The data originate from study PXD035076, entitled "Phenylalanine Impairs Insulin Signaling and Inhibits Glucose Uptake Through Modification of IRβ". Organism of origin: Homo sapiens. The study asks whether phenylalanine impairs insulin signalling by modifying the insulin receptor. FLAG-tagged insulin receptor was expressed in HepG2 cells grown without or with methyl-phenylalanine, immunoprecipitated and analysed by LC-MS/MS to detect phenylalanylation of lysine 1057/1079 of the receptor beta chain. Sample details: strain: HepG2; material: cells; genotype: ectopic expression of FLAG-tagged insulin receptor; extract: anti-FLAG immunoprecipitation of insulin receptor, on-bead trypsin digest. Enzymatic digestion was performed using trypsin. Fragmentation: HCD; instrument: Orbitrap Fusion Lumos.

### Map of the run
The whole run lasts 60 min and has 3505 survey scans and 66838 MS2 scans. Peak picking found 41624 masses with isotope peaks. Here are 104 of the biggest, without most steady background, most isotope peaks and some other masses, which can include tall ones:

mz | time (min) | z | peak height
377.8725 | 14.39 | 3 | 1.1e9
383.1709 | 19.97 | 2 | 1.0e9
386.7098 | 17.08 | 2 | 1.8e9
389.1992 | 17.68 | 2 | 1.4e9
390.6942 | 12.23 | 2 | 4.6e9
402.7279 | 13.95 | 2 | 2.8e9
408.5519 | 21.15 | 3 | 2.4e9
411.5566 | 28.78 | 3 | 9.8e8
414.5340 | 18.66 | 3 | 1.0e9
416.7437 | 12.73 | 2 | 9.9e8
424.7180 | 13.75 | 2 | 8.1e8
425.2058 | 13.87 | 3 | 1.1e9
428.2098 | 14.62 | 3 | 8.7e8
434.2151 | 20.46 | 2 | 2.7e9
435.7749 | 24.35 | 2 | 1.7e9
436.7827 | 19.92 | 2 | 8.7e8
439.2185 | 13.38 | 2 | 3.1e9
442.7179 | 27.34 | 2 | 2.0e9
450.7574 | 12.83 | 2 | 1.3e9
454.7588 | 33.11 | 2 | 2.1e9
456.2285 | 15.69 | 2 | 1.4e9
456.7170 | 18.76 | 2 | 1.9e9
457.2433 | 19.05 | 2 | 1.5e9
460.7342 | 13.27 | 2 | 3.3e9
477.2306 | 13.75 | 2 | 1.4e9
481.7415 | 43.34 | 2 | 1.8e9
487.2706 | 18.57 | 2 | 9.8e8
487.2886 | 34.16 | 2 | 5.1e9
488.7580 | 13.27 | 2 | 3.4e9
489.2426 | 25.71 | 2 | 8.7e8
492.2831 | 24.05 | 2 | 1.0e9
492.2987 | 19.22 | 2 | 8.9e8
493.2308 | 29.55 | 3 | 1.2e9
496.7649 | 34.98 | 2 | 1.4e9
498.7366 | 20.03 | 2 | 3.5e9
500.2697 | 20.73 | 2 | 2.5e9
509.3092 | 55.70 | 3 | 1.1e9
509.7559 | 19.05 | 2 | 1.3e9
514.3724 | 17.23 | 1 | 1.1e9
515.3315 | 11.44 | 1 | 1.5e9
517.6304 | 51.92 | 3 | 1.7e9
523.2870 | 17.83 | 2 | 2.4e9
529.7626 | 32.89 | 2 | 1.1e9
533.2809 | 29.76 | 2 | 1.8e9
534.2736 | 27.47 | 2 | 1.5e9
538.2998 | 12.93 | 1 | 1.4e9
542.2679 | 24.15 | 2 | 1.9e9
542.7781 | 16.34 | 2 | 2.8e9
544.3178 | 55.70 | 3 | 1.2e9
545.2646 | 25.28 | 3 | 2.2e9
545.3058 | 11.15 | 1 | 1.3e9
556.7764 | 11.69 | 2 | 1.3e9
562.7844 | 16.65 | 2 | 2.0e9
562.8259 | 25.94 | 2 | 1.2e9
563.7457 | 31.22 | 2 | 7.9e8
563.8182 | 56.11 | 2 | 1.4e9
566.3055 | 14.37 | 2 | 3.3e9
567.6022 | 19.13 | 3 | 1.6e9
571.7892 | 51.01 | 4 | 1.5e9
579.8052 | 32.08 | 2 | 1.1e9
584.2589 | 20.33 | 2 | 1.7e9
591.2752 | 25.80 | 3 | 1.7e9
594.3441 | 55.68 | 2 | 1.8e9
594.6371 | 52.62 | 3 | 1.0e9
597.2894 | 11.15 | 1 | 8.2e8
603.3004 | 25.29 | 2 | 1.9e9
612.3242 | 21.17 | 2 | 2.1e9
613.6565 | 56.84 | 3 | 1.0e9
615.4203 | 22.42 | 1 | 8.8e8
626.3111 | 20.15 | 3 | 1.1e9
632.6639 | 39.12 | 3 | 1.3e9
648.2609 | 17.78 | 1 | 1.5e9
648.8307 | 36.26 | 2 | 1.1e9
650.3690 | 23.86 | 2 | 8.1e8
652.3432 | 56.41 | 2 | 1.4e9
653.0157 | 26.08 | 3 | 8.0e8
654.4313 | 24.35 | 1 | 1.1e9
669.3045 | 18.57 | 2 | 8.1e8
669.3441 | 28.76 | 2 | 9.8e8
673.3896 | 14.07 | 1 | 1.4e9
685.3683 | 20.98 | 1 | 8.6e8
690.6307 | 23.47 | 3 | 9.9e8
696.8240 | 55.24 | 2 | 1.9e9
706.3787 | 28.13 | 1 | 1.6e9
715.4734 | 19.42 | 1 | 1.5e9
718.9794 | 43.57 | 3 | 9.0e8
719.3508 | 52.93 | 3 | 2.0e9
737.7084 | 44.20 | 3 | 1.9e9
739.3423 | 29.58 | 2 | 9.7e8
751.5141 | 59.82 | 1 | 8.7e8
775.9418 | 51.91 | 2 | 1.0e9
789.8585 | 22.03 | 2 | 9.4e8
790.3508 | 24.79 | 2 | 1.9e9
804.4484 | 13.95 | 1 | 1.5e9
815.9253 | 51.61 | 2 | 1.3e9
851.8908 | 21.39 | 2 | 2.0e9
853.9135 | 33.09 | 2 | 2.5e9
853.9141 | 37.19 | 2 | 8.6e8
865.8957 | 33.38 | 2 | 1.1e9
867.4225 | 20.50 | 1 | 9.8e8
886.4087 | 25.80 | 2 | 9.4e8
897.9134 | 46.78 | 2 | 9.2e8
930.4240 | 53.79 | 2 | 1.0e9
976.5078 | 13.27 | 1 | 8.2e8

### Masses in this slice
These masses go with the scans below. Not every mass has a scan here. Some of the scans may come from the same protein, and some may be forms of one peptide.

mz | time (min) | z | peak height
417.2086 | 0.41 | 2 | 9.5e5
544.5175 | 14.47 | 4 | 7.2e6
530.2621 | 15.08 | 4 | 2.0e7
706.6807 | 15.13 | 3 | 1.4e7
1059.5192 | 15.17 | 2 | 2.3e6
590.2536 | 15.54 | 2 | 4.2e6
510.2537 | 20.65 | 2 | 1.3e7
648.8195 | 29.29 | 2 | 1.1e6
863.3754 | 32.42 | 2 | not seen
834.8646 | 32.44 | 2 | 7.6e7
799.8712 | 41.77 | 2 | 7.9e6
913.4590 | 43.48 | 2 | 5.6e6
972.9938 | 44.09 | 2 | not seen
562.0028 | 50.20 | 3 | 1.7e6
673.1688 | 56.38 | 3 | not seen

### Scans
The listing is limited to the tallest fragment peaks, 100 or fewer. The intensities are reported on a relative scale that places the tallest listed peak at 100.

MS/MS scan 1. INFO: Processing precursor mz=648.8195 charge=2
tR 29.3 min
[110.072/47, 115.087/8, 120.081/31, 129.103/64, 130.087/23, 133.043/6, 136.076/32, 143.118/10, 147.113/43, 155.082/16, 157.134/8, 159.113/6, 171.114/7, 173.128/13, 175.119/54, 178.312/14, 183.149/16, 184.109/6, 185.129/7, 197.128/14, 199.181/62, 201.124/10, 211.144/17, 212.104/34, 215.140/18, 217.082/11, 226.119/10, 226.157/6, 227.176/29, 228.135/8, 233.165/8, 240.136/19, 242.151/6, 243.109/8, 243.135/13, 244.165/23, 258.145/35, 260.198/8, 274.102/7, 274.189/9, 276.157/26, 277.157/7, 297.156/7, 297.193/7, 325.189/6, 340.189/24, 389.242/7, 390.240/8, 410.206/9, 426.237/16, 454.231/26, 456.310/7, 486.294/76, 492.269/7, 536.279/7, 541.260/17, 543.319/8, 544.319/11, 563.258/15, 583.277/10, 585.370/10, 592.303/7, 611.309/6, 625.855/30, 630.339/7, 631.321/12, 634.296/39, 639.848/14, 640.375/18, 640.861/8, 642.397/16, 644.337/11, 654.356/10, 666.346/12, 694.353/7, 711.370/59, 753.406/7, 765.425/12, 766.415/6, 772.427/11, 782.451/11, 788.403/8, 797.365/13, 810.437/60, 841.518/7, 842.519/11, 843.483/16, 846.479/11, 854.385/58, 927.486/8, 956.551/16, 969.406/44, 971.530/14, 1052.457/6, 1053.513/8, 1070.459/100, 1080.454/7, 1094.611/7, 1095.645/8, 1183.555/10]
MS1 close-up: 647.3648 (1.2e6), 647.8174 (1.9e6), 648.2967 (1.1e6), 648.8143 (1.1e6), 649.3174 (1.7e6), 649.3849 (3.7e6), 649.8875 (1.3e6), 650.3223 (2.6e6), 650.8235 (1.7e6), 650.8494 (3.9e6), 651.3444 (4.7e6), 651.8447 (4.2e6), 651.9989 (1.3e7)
Ions assigned: 175.12 (y1); 274.19 (y2); 563.26 (y4); 634.30 (y5); 797.37 (y6); 854.39 (y7); 969.41 (y8); 1070.46 (y9); 1183.56 (y10); 227.18 (b2); 1052.46 (y9-H2O); 583.28 (y10-H2O++); 199.18 (a2); 274.10 (internal-TDG); 133.04 (imm C(cam)); 136.08 (imm Y)
Leading candidate: LLTDGYAC(+57.02)EVR
Certainty: 99%
Source protein: NF-kappa-B-repressing factor (NKRF, O15226)

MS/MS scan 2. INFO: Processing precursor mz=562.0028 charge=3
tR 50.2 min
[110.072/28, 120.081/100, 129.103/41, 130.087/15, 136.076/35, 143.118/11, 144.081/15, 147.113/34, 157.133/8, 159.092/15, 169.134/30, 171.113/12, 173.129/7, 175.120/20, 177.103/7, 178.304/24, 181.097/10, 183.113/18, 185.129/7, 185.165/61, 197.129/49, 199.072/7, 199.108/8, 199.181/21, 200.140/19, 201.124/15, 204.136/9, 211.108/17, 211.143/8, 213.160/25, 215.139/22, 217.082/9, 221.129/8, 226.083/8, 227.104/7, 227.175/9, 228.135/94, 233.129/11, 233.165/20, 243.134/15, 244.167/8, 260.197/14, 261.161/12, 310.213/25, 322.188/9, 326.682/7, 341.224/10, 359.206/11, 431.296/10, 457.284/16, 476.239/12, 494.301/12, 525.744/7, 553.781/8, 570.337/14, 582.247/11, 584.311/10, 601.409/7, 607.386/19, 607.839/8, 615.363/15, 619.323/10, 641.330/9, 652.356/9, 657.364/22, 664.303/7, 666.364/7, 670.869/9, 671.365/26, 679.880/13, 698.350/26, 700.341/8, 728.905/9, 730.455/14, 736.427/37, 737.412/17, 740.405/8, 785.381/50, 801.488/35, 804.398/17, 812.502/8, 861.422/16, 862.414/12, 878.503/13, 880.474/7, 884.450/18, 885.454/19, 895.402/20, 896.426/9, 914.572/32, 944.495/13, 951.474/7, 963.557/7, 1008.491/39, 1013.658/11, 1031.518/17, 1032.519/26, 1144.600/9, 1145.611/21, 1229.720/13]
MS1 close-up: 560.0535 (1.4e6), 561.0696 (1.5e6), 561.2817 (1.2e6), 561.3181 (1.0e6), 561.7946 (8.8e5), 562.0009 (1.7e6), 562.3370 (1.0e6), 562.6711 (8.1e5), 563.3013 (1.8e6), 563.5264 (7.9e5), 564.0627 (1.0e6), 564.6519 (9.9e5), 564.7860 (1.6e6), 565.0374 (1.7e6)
Ions assigned: 147.11 (y1); 431.30 (y4); 601.41 (y6); 730.46 (y7); 801.49 (y8); 914.57 (y9); 1229.72 (y12); 615.36 (y12++); 679.88 (y13++); 736.43 (y14++); 213.16 (b2); 671.37 (b6); 129.10 (y1-H2O); 130.09 (y1-NH3); 670.87 (y13-H2O++); 185.17 (a2)
Leading candidate: VILESEVIAEAVGVKK
Certainty: 99%
Source protein: NF-kappa-B-repressing factor (NKRF, O15226)

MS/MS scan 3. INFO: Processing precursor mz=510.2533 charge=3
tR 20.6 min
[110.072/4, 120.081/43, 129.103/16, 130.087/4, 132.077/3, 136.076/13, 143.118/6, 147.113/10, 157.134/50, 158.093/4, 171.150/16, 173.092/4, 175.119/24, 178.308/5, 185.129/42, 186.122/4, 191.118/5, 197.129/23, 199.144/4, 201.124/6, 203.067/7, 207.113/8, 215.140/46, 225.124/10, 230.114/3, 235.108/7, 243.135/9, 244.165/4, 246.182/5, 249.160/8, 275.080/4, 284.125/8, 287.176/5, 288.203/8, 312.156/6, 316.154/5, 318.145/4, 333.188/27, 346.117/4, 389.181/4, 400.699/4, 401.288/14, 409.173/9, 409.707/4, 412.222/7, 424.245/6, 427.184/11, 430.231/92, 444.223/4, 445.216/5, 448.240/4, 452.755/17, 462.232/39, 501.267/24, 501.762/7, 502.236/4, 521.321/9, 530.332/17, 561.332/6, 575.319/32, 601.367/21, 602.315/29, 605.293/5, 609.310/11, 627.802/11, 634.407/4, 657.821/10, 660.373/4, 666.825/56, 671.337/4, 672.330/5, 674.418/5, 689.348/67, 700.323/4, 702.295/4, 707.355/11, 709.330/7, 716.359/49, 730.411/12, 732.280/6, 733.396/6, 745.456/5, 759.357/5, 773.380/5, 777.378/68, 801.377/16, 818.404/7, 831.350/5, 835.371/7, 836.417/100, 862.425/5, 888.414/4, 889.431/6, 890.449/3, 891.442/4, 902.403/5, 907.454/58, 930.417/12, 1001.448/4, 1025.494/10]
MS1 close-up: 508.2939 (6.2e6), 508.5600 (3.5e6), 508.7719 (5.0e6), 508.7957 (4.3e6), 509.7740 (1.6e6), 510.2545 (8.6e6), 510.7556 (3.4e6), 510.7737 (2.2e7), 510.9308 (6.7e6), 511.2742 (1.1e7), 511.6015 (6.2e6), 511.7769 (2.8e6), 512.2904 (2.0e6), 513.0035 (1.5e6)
Ions assigned: no ion series assigned
Leading candidate: none found
Seems to contain ions of: VVDRDSEEAEIIR, charge 3, m/z 510.93; its peaks: 175.12 (y1); 199.14 (b2); 288.20 (y2); 401.29 (y3); 530.33 (y4); 601.37 (y5); 672.33 (b6); 730.41 (y6); 801.38 (b7); 930.42 (b8); 1001.45 (b9)

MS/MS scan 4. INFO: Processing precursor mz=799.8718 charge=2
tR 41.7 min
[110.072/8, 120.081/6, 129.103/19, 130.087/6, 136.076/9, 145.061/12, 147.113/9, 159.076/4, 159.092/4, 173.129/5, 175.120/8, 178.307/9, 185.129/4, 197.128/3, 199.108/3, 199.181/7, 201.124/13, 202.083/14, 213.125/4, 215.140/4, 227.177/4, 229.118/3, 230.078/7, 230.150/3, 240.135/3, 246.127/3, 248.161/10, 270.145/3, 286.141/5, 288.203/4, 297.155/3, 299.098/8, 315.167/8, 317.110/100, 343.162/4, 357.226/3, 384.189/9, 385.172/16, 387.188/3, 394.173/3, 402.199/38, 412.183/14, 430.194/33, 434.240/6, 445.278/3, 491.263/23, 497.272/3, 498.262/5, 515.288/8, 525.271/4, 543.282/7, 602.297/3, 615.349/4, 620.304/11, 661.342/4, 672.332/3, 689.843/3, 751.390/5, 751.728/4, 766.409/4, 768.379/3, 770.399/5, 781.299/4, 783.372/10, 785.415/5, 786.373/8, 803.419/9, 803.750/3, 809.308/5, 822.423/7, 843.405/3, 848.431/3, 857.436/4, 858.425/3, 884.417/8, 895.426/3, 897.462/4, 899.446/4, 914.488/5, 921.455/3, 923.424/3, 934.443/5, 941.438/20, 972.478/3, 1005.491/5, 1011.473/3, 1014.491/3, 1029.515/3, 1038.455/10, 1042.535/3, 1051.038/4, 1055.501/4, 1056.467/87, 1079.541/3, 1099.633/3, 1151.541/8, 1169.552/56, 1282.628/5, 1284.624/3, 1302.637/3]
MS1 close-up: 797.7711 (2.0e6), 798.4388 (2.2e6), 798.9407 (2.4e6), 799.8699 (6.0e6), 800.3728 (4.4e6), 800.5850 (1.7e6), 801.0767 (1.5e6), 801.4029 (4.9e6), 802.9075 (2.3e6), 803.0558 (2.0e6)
Ions assigned: no ion series assigned
Leading candidate: unknown

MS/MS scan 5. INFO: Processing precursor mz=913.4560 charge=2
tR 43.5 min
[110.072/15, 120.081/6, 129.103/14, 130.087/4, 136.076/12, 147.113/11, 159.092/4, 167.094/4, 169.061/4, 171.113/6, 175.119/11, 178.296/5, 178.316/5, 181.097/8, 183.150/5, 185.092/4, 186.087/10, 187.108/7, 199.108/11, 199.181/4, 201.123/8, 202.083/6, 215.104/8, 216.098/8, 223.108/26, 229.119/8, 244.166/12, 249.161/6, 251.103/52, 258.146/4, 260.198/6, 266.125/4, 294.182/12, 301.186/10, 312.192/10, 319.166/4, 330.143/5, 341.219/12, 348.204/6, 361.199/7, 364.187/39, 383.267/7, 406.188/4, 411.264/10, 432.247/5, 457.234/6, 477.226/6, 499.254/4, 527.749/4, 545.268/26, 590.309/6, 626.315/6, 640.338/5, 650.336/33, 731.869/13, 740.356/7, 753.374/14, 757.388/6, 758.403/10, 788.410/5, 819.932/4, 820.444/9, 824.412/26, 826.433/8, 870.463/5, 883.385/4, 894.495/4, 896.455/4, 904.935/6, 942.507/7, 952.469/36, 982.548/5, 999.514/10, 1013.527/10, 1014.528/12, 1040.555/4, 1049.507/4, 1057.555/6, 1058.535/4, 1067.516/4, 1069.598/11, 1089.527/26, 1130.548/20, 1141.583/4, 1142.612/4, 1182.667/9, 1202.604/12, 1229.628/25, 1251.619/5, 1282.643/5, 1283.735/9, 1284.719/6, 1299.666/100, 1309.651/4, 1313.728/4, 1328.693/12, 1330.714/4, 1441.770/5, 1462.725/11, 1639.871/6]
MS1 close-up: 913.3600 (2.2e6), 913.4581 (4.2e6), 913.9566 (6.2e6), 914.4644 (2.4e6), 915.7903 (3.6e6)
Ions assigned: 175.12 (y1); 406.19 (y3); 477.23 (y4); 590.31 (y5); 753.37 (y6); 824.41 (y7); 952.47 (y8); 1089.53 (y9); 545.27 (y9++); 1202.60 (y10); 1299.67 (y11); 650.34 (y11++); 1462.73 (y12); 731.87 (y12++); 788.41 (y13++); 251.10 (b2); 364.19 (b3); 1282.64 (y11-NH3); 223.11 (a2); 266.13 (internal-HQ); 348.20 (internal-PLH); 110.07 (imm H); 136.08 (imm Y)
Leading candidate: SYLYPLHQAYLAAC(+57.02)R
Certainty: 99%
Source protein: OTU domain-containing protein 4 (OTUD4, Q01804)

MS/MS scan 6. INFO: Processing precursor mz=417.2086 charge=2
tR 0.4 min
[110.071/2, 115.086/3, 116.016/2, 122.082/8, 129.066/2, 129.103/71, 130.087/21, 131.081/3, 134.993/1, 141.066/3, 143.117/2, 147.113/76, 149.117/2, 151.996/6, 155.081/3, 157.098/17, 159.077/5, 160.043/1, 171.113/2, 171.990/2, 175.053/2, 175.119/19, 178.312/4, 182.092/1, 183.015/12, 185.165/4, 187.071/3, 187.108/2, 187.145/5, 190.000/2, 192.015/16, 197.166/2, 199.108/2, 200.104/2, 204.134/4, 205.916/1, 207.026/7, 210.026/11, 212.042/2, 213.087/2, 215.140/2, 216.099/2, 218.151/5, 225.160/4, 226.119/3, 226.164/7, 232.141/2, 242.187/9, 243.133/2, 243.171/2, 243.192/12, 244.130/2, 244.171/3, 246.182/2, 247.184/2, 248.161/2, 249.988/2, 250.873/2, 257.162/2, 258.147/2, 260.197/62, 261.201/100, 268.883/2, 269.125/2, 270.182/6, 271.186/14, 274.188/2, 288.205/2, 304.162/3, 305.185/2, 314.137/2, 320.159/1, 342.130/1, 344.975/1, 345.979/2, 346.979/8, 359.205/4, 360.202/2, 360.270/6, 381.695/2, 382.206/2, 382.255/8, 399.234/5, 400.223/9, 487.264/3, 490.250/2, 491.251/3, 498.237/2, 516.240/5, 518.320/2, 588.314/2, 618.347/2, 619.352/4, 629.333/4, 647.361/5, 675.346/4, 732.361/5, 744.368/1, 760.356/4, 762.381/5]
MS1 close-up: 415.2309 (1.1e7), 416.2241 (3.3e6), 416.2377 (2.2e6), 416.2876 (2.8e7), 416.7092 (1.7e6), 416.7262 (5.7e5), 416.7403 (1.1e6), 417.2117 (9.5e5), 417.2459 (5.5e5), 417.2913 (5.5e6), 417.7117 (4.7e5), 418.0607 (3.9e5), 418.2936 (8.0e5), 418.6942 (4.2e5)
Ions assigned: 175.12 (y1); 359.21 (y3); 487.26 (y4); 244.13 (y4++); 588.31 (y5); 675.35 (y6); 732.36 (y7); 159.08 (b2); 141.07 (b2-H2O); 131.08 (a2)
Leading candidate: TGSTQSPR
Certainty: 90%
Source protein: TGF-beta-activated kinase 1 and MAP3K7-binding protein 3 (TAB3, Q8N5C8)

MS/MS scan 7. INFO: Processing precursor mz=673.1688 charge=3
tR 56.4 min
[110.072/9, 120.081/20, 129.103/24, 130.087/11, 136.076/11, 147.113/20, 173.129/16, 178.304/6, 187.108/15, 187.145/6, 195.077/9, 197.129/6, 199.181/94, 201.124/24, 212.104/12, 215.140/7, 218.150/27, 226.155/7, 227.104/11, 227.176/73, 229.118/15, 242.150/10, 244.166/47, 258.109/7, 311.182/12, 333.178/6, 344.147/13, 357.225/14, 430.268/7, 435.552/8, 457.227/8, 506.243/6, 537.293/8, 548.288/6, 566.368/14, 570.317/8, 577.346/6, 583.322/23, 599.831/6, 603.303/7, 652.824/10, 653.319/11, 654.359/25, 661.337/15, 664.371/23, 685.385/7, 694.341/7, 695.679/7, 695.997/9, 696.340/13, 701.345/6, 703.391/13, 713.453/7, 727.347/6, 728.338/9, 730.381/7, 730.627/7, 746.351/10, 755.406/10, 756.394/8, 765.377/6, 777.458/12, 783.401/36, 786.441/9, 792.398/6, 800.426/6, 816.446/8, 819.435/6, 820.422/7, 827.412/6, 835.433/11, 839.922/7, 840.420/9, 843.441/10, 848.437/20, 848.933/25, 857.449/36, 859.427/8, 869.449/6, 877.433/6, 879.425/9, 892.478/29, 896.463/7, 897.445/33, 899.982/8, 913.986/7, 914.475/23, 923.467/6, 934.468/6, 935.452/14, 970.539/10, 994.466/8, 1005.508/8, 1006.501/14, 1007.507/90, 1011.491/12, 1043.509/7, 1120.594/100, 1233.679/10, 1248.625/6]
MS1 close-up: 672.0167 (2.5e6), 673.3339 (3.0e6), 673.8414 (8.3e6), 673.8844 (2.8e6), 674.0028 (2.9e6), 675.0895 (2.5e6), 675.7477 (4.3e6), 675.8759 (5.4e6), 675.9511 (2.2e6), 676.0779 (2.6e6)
Ions assigned: no ion series assigned
Leading candidate: no reliable match

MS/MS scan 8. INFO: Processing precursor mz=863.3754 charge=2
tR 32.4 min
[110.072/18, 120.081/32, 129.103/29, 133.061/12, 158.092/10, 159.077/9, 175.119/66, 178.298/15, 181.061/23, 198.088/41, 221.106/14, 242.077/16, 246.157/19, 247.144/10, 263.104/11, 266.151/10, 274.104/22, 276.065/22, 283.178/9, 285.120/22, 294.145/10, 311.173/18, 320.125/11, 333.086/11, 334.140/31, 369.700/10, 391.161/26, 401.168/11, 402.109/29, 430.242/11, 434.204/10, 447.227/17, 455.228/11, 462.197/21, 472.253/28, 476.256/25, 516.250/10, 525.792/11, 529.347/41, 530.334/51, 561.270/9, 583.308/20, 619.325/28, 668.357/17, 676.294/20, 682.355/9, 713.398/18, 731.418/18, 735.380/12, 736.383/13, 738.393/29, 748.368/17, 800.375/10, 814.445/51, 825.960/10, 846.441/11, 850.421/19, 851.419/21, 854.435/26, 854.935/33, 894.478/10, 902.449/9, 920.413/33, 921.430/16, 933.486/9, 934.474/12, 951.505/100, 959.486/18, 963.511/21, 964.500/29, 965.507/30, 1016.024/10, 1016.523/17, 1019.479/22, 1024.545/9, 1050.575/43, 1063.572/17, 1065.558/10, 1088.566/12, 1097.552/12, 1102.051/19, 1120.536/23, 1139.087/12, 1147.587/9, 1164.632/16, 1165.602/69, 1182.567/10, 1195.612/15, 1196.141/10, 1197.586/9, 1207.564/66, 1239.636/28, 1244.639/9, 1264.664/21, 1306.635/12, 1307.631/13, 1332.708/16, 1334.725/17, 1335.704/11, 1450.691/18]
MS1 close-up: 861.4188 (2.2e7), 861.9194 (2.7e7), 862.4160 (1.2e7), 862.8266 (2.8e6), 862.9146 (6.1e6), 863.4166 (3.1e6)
Ions assigned: 175.12 (y1); 246.16 (y2); 472.25 (y4); 619.33 (y5); 748.37 (y6); 920.41 (y7); 1019.48 (y8); 1120.54 (y9); 1207.56 (y10); 1306.64 (y11); 1450.69 (y13); 276.07 (b2); 333.09 (b3); 158.09 (y1-NH3); 455.23 (y4-NH3); 402.11 (b4-H2O); 401.17 (internal-VD(+57.02)E); 120.08 (imm F); 1307.63 (y11 iso1)
Leading candidate: DC(+57.02)GSVSTVD(+57.02)EFPEAR
Certainty: 75%
Source protein: OTU domain-containing protein 4 (OTUD4, Q01804), if the peptide is right

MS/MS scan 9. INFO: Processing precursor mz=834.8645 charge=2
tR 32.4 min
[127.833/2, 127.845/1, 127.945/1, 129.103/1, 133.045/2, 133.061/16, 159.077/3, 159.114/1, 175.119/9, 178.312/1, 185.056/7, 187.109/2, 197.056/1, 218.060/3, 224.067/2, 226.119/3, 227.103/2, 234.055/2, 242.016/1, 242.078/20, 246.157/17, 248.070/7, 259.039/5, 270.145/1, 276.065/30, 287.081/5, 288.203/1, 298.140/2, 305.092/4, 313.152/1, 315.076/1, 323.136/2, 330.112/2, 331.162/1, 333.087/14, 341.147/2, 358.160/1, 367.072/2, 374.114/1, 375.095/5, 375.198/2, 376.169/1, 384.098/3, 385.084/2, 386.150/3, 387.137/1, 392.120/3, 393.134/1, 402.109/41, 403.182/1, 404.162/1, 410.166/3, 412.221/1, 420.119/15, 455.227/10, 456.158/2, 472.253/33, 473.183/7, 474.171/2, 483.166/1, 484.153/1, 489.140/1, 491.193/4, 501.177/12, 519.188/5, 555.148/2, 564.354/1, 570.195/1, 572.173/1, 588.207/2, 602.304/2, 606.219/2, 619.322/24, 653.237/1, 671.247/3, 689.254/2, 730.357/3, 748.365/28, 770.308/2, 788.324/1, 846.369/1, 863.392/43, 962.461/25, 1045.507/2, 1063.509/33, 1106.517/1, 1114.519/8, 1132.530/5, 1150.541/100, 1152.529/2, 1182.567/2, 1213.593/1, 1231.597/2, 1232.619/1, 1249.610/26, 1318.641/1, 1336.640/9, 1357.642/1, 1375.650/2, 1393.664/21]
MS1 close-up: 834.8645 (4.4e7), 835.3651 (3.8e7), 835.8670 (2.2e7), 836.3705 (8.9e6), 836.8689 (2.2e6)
Ions assigned: 175.12 (y1); 246.16 (y2); 375.20 (y3); 472.25 (y4); 619.32 (y5); 748.37 (y6); 863.39 (y7); 962.46 (y8); 1063.51 (y9); 1150.54 (y10); 1249.61 (y11); 1336.64 (y12); 1393.66 (y13); 276.07 (b2); 333.09 (b3); 420.12 (b4); 519.19 (b5); 606.22 (b6); 455.23 (y4-NH3); 730.36 (y6-H2O); 846.37 (y7-NH3); 1045.51 (y9-H2O); 1132.53 (y10-H2O); 1231.60 (y11-H2O); 1318.64 (y12-H2O); 1375.65 (y13-H2O); 315.08 (b3-H2O); 402.11 (b4-H2O); 501.18 (b5-H2O); 588.21 (b6-H2O); 689.25 (b7-H2O); 788.32 (b8-H2O); 248.07 (a2); 305.09 (a3); 491.19 (a5); 159.11 (internal-SV-CO); 187.11 (internal-SV); 218.06 (internal-C(+57.02)G); 227.10 (internal-PE); 298.14 (internal-PEA); 331.16 (internal-GSVS); 403.18 (internal-STVD); 404.16 (internal-C(+57.02)GSV); 133.05 (imm C(cam))
Leading candidate: DC(+57.02)GSVSTVDEFPEAR
Certainty: 99%
Source protein: OTU domain-containing protein 4 (OTUD4, Q01804)

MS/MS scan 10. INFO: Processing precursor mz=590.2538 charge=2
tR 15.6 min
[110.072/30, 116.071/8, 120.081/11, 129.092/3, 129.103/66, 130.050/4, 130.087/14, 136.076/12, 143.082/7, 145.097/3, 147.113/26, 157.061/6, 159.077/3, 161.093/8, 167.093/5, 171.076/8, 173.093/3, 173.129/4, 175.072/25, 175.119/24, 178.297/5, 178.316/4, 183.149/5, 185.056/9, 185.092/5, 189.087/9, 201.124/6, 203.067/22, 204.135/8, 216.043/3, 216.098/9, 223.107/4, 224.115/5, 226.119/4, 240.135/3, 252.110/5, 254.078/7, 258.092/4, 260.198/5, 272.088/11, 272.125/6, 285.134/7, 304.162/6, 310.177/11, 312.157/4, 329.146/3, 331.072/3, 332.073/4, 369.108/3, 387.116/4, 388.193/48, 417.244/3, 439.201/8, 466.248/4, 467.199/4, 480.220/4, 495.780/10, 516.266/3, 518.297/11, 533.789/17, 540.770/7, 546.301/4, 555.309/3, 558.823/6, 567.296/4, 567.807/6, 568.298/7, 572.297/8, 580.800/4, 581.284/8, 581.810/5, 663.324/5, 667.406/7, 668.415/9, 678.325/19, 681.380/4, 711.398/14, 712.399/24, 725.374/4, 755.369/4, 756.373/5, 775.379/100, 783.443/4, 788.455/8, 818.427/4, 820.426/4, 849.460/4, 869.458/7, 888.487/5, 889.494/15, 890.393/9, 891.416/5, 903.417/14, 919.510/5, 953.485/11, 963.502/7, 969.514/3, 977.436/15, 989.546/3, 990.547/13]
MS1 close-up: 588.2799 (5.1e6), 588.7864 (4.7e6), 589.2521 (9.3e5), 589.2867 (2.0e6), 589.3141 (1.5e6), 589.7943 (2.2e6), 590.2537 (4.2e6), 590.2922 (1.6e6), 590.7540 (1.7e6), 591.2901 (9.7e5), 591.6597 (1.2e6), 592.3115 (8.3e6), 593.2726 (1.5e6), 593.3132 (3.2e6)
Ions assigned: 175.12 (y1); 304.16 (y2); 417.24 (y3); 518.30 (y4); 678.33 (y5); 775.38 (y6); 388.19 (y6++); 977.44 (y8); 203.07 (b2); 480.22 (y8-H2O++); 185.06 (b2-H2O); 272.09 (b3-H2O); 387.12 (b4-H2O); 175.07 (a2)
Leading candidate: DSSDPC(+57.02)TIER
Certainty: 99%
Source protein: TGF-beta-activated kinase 1 and MAP3K7-binding protein 3 (TAB3, Q8N5C8)

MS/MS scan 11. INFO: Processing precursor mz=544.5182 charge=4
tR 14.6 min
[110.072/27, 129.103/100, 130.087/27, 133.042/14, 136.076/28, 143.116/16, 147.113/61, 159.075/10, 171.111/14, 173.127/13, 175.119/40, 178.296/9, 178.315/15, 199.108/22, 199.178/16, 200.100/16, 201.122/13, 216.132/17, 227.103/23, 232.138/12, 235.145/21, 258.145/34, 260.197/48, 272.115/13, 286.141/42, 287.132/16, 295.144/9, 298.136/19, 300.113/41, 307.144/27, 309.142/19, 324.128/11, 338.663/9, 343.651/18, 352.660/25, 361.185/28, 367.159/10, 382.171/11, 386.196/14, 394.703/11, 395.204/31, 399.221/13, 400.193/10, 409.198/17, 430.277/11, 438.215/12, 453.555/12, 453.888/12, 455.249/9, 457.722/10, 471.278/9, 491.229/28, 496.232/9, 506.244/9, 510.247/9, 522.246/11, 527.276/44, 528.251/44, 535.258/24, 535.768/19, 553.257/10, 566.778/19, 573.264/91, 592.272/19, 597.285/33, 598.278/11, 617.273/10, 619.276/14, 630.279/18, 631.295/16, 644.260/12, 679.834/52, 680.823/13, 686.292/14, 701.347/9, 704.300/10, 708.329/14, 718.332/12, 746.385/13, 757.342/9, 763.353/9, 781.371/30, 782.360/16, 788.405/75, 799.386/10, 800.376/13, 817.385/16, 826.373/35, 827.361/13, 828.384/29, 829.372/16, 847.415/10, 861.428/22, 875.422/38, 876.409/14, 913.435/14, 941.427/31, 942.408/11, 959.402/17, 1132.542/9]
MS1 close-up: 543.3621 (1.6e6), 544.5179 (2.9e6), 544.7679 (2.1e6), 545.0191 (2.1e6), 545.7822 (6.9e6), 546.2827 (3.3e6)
Ions assigned: 175.12 (y1); 232.14 (y2); 361.19 (y3); 573.26 (y5); 287.13 (y5++); 701.35 (y6); 788.41 (y7); 394.70 (y7++); 875.42 (y8); 438.22 (y8++); 1132.54 (y11); 566.78 (y11++); 631.30 (y12++); 679.83 (y13++); 453.56 (y13+++); 324.13 (b3); 617.27 (b5); 309.14 (b5++); 704.30 (b6); 352.66 (b6++); 817.39 (b7); 409.20 (b7++); 457.72 (b8++); 522.25 (b9++); 686.29 (b6-H2O); 343.65 (b6-H2O++); 799.39 (b7-H2O); 400.19 (b7-H2O++); 592.27 (b11-H2O++); 159.08 (a2); 258.15 (internal-ASV); 298.14 (internal-PEA); 395.20 (internal-H(+57.02)SL); 110.07 (imm H); 453.89 (y13+++ iso1)
Leading candidate: GEHVH(+57.02)SLPEASVSSKPDEGR
Certainty: 65%
Source protein: OTU domain-containing protein 4 (OTUD4, Q01804), if the peptide is right

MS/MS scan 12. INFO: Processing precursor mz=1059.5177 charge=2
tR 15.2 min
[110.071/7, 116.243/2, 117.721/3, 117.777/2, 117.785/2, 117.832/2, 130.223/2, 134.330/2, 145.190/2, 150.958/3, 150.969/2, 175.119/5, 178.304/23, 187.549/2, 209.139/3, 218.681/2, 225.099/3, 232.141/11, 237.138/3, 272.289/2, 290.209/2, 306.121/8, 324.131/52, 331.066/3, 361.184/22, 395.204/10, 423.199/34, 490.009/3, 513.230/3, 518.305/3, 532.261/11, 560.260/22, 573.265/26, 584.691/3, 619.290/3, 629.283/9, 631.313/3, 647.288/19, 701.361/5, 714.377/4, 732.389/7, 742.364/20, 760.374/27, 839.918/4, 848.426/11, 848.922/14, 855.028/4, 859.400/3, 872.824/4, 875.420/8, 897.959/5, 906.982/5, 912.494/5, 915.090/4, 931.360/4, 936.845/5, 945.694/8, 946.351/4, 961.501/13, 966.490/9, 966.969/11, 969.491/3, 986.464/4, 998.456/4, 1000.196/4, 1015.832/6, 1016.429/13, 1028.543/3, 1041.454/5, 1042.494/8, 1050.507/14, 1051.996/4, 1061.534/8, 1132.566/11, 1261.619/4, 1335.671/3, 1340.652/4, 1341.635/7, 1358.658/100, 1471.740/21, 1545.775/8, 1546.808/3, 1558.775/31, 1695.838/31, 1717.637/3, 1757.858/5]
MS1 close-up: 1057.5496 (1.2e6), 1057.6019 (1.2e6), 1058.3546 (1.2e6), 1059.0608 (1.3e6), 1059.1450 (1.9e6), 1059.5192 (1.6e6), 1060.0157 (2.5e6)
Ions assigned: 175.12 (y1); 232.14 (y2); 361.18 (y3); 573.27 (y5); 701.36 (y6); 875.42 (y8); 1061.53 (y10); 1132.57 (y11); 1261.62 (y12); 631.31 (y12++); 1358.66 (y13); 1471.74 (y14); 1558.78 (y15); 1695.84 (y16); 848.43 (y16++); 897.96 (y17++); 966.49 (y18++); 324.13 (b3); 423.20 (b4); 560.26 (b5); 647.29 (b6); 760.37 (b7); 986.46 (b9); 1545.78 (b15); 1757.86 (b17); 1340.65 (y13-H2O); 1341.64 (y13-NH3); 839.92 (y16-NH3++); 306.12 (b3-H2O); 629.28 (b6-H2O); 742.36 (b7-H2O); 395.20 (a4); 532.26 (a5); 1050.51 (prec-H2O++); 209.14 (internal-HV-CO); 225.10 (internal-HS); 237.14 (internal-HV); 110.07 (imm H); 848.92 (y16++ iso1)
Leading candidate: GEHVHSLPEASVSSKPDEGR
Certainty: 99%
Source protein: OTU domain-containing protein 4 (OTUD4, Q01804)

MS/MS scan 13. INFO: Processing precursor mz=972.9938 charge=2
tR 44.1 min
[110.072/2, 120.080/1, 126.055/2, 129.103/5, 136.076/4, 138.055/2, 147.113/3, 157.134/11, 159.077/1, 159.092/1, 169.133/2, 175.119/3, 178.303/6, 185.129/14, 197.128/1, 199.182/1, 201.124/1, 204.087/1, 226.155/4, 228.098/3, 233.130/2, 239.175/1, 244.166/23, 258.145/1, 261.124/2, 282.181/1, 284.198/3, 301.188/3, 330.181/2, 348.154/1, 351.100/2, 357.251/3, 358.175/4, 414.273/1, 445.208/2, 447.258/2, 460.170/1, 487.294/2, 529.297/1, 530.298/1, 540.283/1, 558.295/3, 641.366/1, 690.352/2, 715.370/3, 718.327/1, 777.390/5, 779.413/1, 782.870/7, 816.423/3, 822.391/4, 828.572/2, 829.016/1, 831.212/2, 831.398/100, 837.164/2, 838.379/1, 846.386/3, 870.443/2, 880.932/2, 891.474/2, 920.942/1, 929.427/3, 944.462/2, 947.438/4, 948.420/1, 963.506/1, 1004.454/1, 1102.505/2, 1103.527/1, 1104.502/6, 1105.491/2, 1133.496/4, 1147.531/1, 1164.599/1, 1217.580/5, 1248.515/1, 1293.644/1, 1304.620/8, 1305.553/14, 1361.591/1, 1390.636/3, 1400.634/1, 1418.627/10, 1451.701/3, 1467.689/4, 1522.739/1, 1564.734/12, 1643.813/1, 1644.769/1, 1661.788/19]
Ions assigned: 147.11 (y1); 244.17 (y2); 357.25 (y3); 529.30 (y4); 715.37 (y6); 944.46 (y8); 1104.50 (y9); 1217.58 (y10); 1304.62 (y11); 1467.69 (y12); 1564.73 (y13); 782.87 (y13++); 1661.79 (y14); 831.40 (y14++); 880.93 (y15++); 185.13 (b2); 284.20 (b3); 641.37 (b6); 129.10 (y1-H2O); 226.16 (y2-H2O); 1644.77 (y14-NH3); 822.39 (y14-H2O++); 157.13 (a2); 159.08 (internal-TG); 169.13 (internal-VP-CO); 197.13 (internal-VP); 201.12 (internal-SL); 233.13 (internal-PY-CO); 261.12 (internal-PY); 348.15 (internal-PYS); 358.18 (internal-PPY); 445.21 (internal-PPYS); 460.17 (internal-TGED(+57.02)); 558.30 (internal-PPYSL); 718.33 (internal-PPYSLC(+57.02)); 136.08 (imm Y)
Leading candidate: AIVPPYSLC(+57.02)QTGED(+57.02)LPK
Certainty: 70%
Source protein: OTU domain-containing protein 4 (OTUD4, Q01804), if the peptide is right

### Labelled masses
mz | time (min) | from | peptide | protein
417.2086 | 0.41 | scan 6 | TGSTQSPR | TAB3
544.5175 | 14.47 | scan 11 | GEHVH(+57.02)SLPEASVSSKPDEGR (uncertain) | OTUD4, if the peptide is right
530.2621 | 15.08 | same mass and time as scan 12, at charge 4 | GEHVHSLPEASVSSKPDEGR | OTUD4
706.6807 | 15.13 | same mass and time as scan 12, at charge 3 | GEHVHSLPEASVSSKPDEGR | OTUD4
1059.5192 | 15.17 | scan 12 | GEHVHSLPEASVSSKPDEGR | OTUD4
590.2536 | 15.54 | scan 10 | DSSDPC(+57.02)TIER | TAB3
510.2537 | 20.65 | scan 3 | unknown | -
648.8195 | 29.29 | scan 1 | LLTDGYAC(+57.02)EVR | NKRF
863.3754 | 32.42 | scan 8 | DC(+57.02)GSVSTVD(+57.02)EFPEAR (uncertain) | OTUD4, if the peptide is right
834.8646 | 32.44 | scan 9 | DC(+57.02)GSVSTVDEFPEAR | OTUD4
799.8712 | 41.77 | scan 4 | unknown | -
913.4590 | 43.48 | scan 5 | SYLYPLHQAYLAAC(+57.02)R | OTUD4
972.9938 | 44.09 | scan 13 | AIVPPYSLC(+57.02)QTGED(+57.02)LPK (uncertain) | OTUD4, if the peptide is right
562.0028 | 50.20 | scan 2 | VILESEVIAEAVGVKK | NKRF
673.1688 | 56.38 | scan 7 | unknown | -

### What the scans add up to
- Scans 1 and 2: 2 peptides of NF-kappa-B-repressing factor (NKRF, O15226). These scans cover residues 235-245 and 482-497 of its 690 residues.
- Scans 5, 9 and 12: 3 peptides of OTU domain-containing protein 4 (OTUD4, Q01804). These scans cover residues 719-733 and 902-936 of its 1114 residues. Scans 8, 11 and 13 may belong here too.
- Scans 6 and 10: 2 peptides of TGF-beta-activated kinase 1 and MAP3K7-binding protein 3 (TAB3, Q8N5C8). These scans cover residues 630-639 and 667-674 of its 712 residues.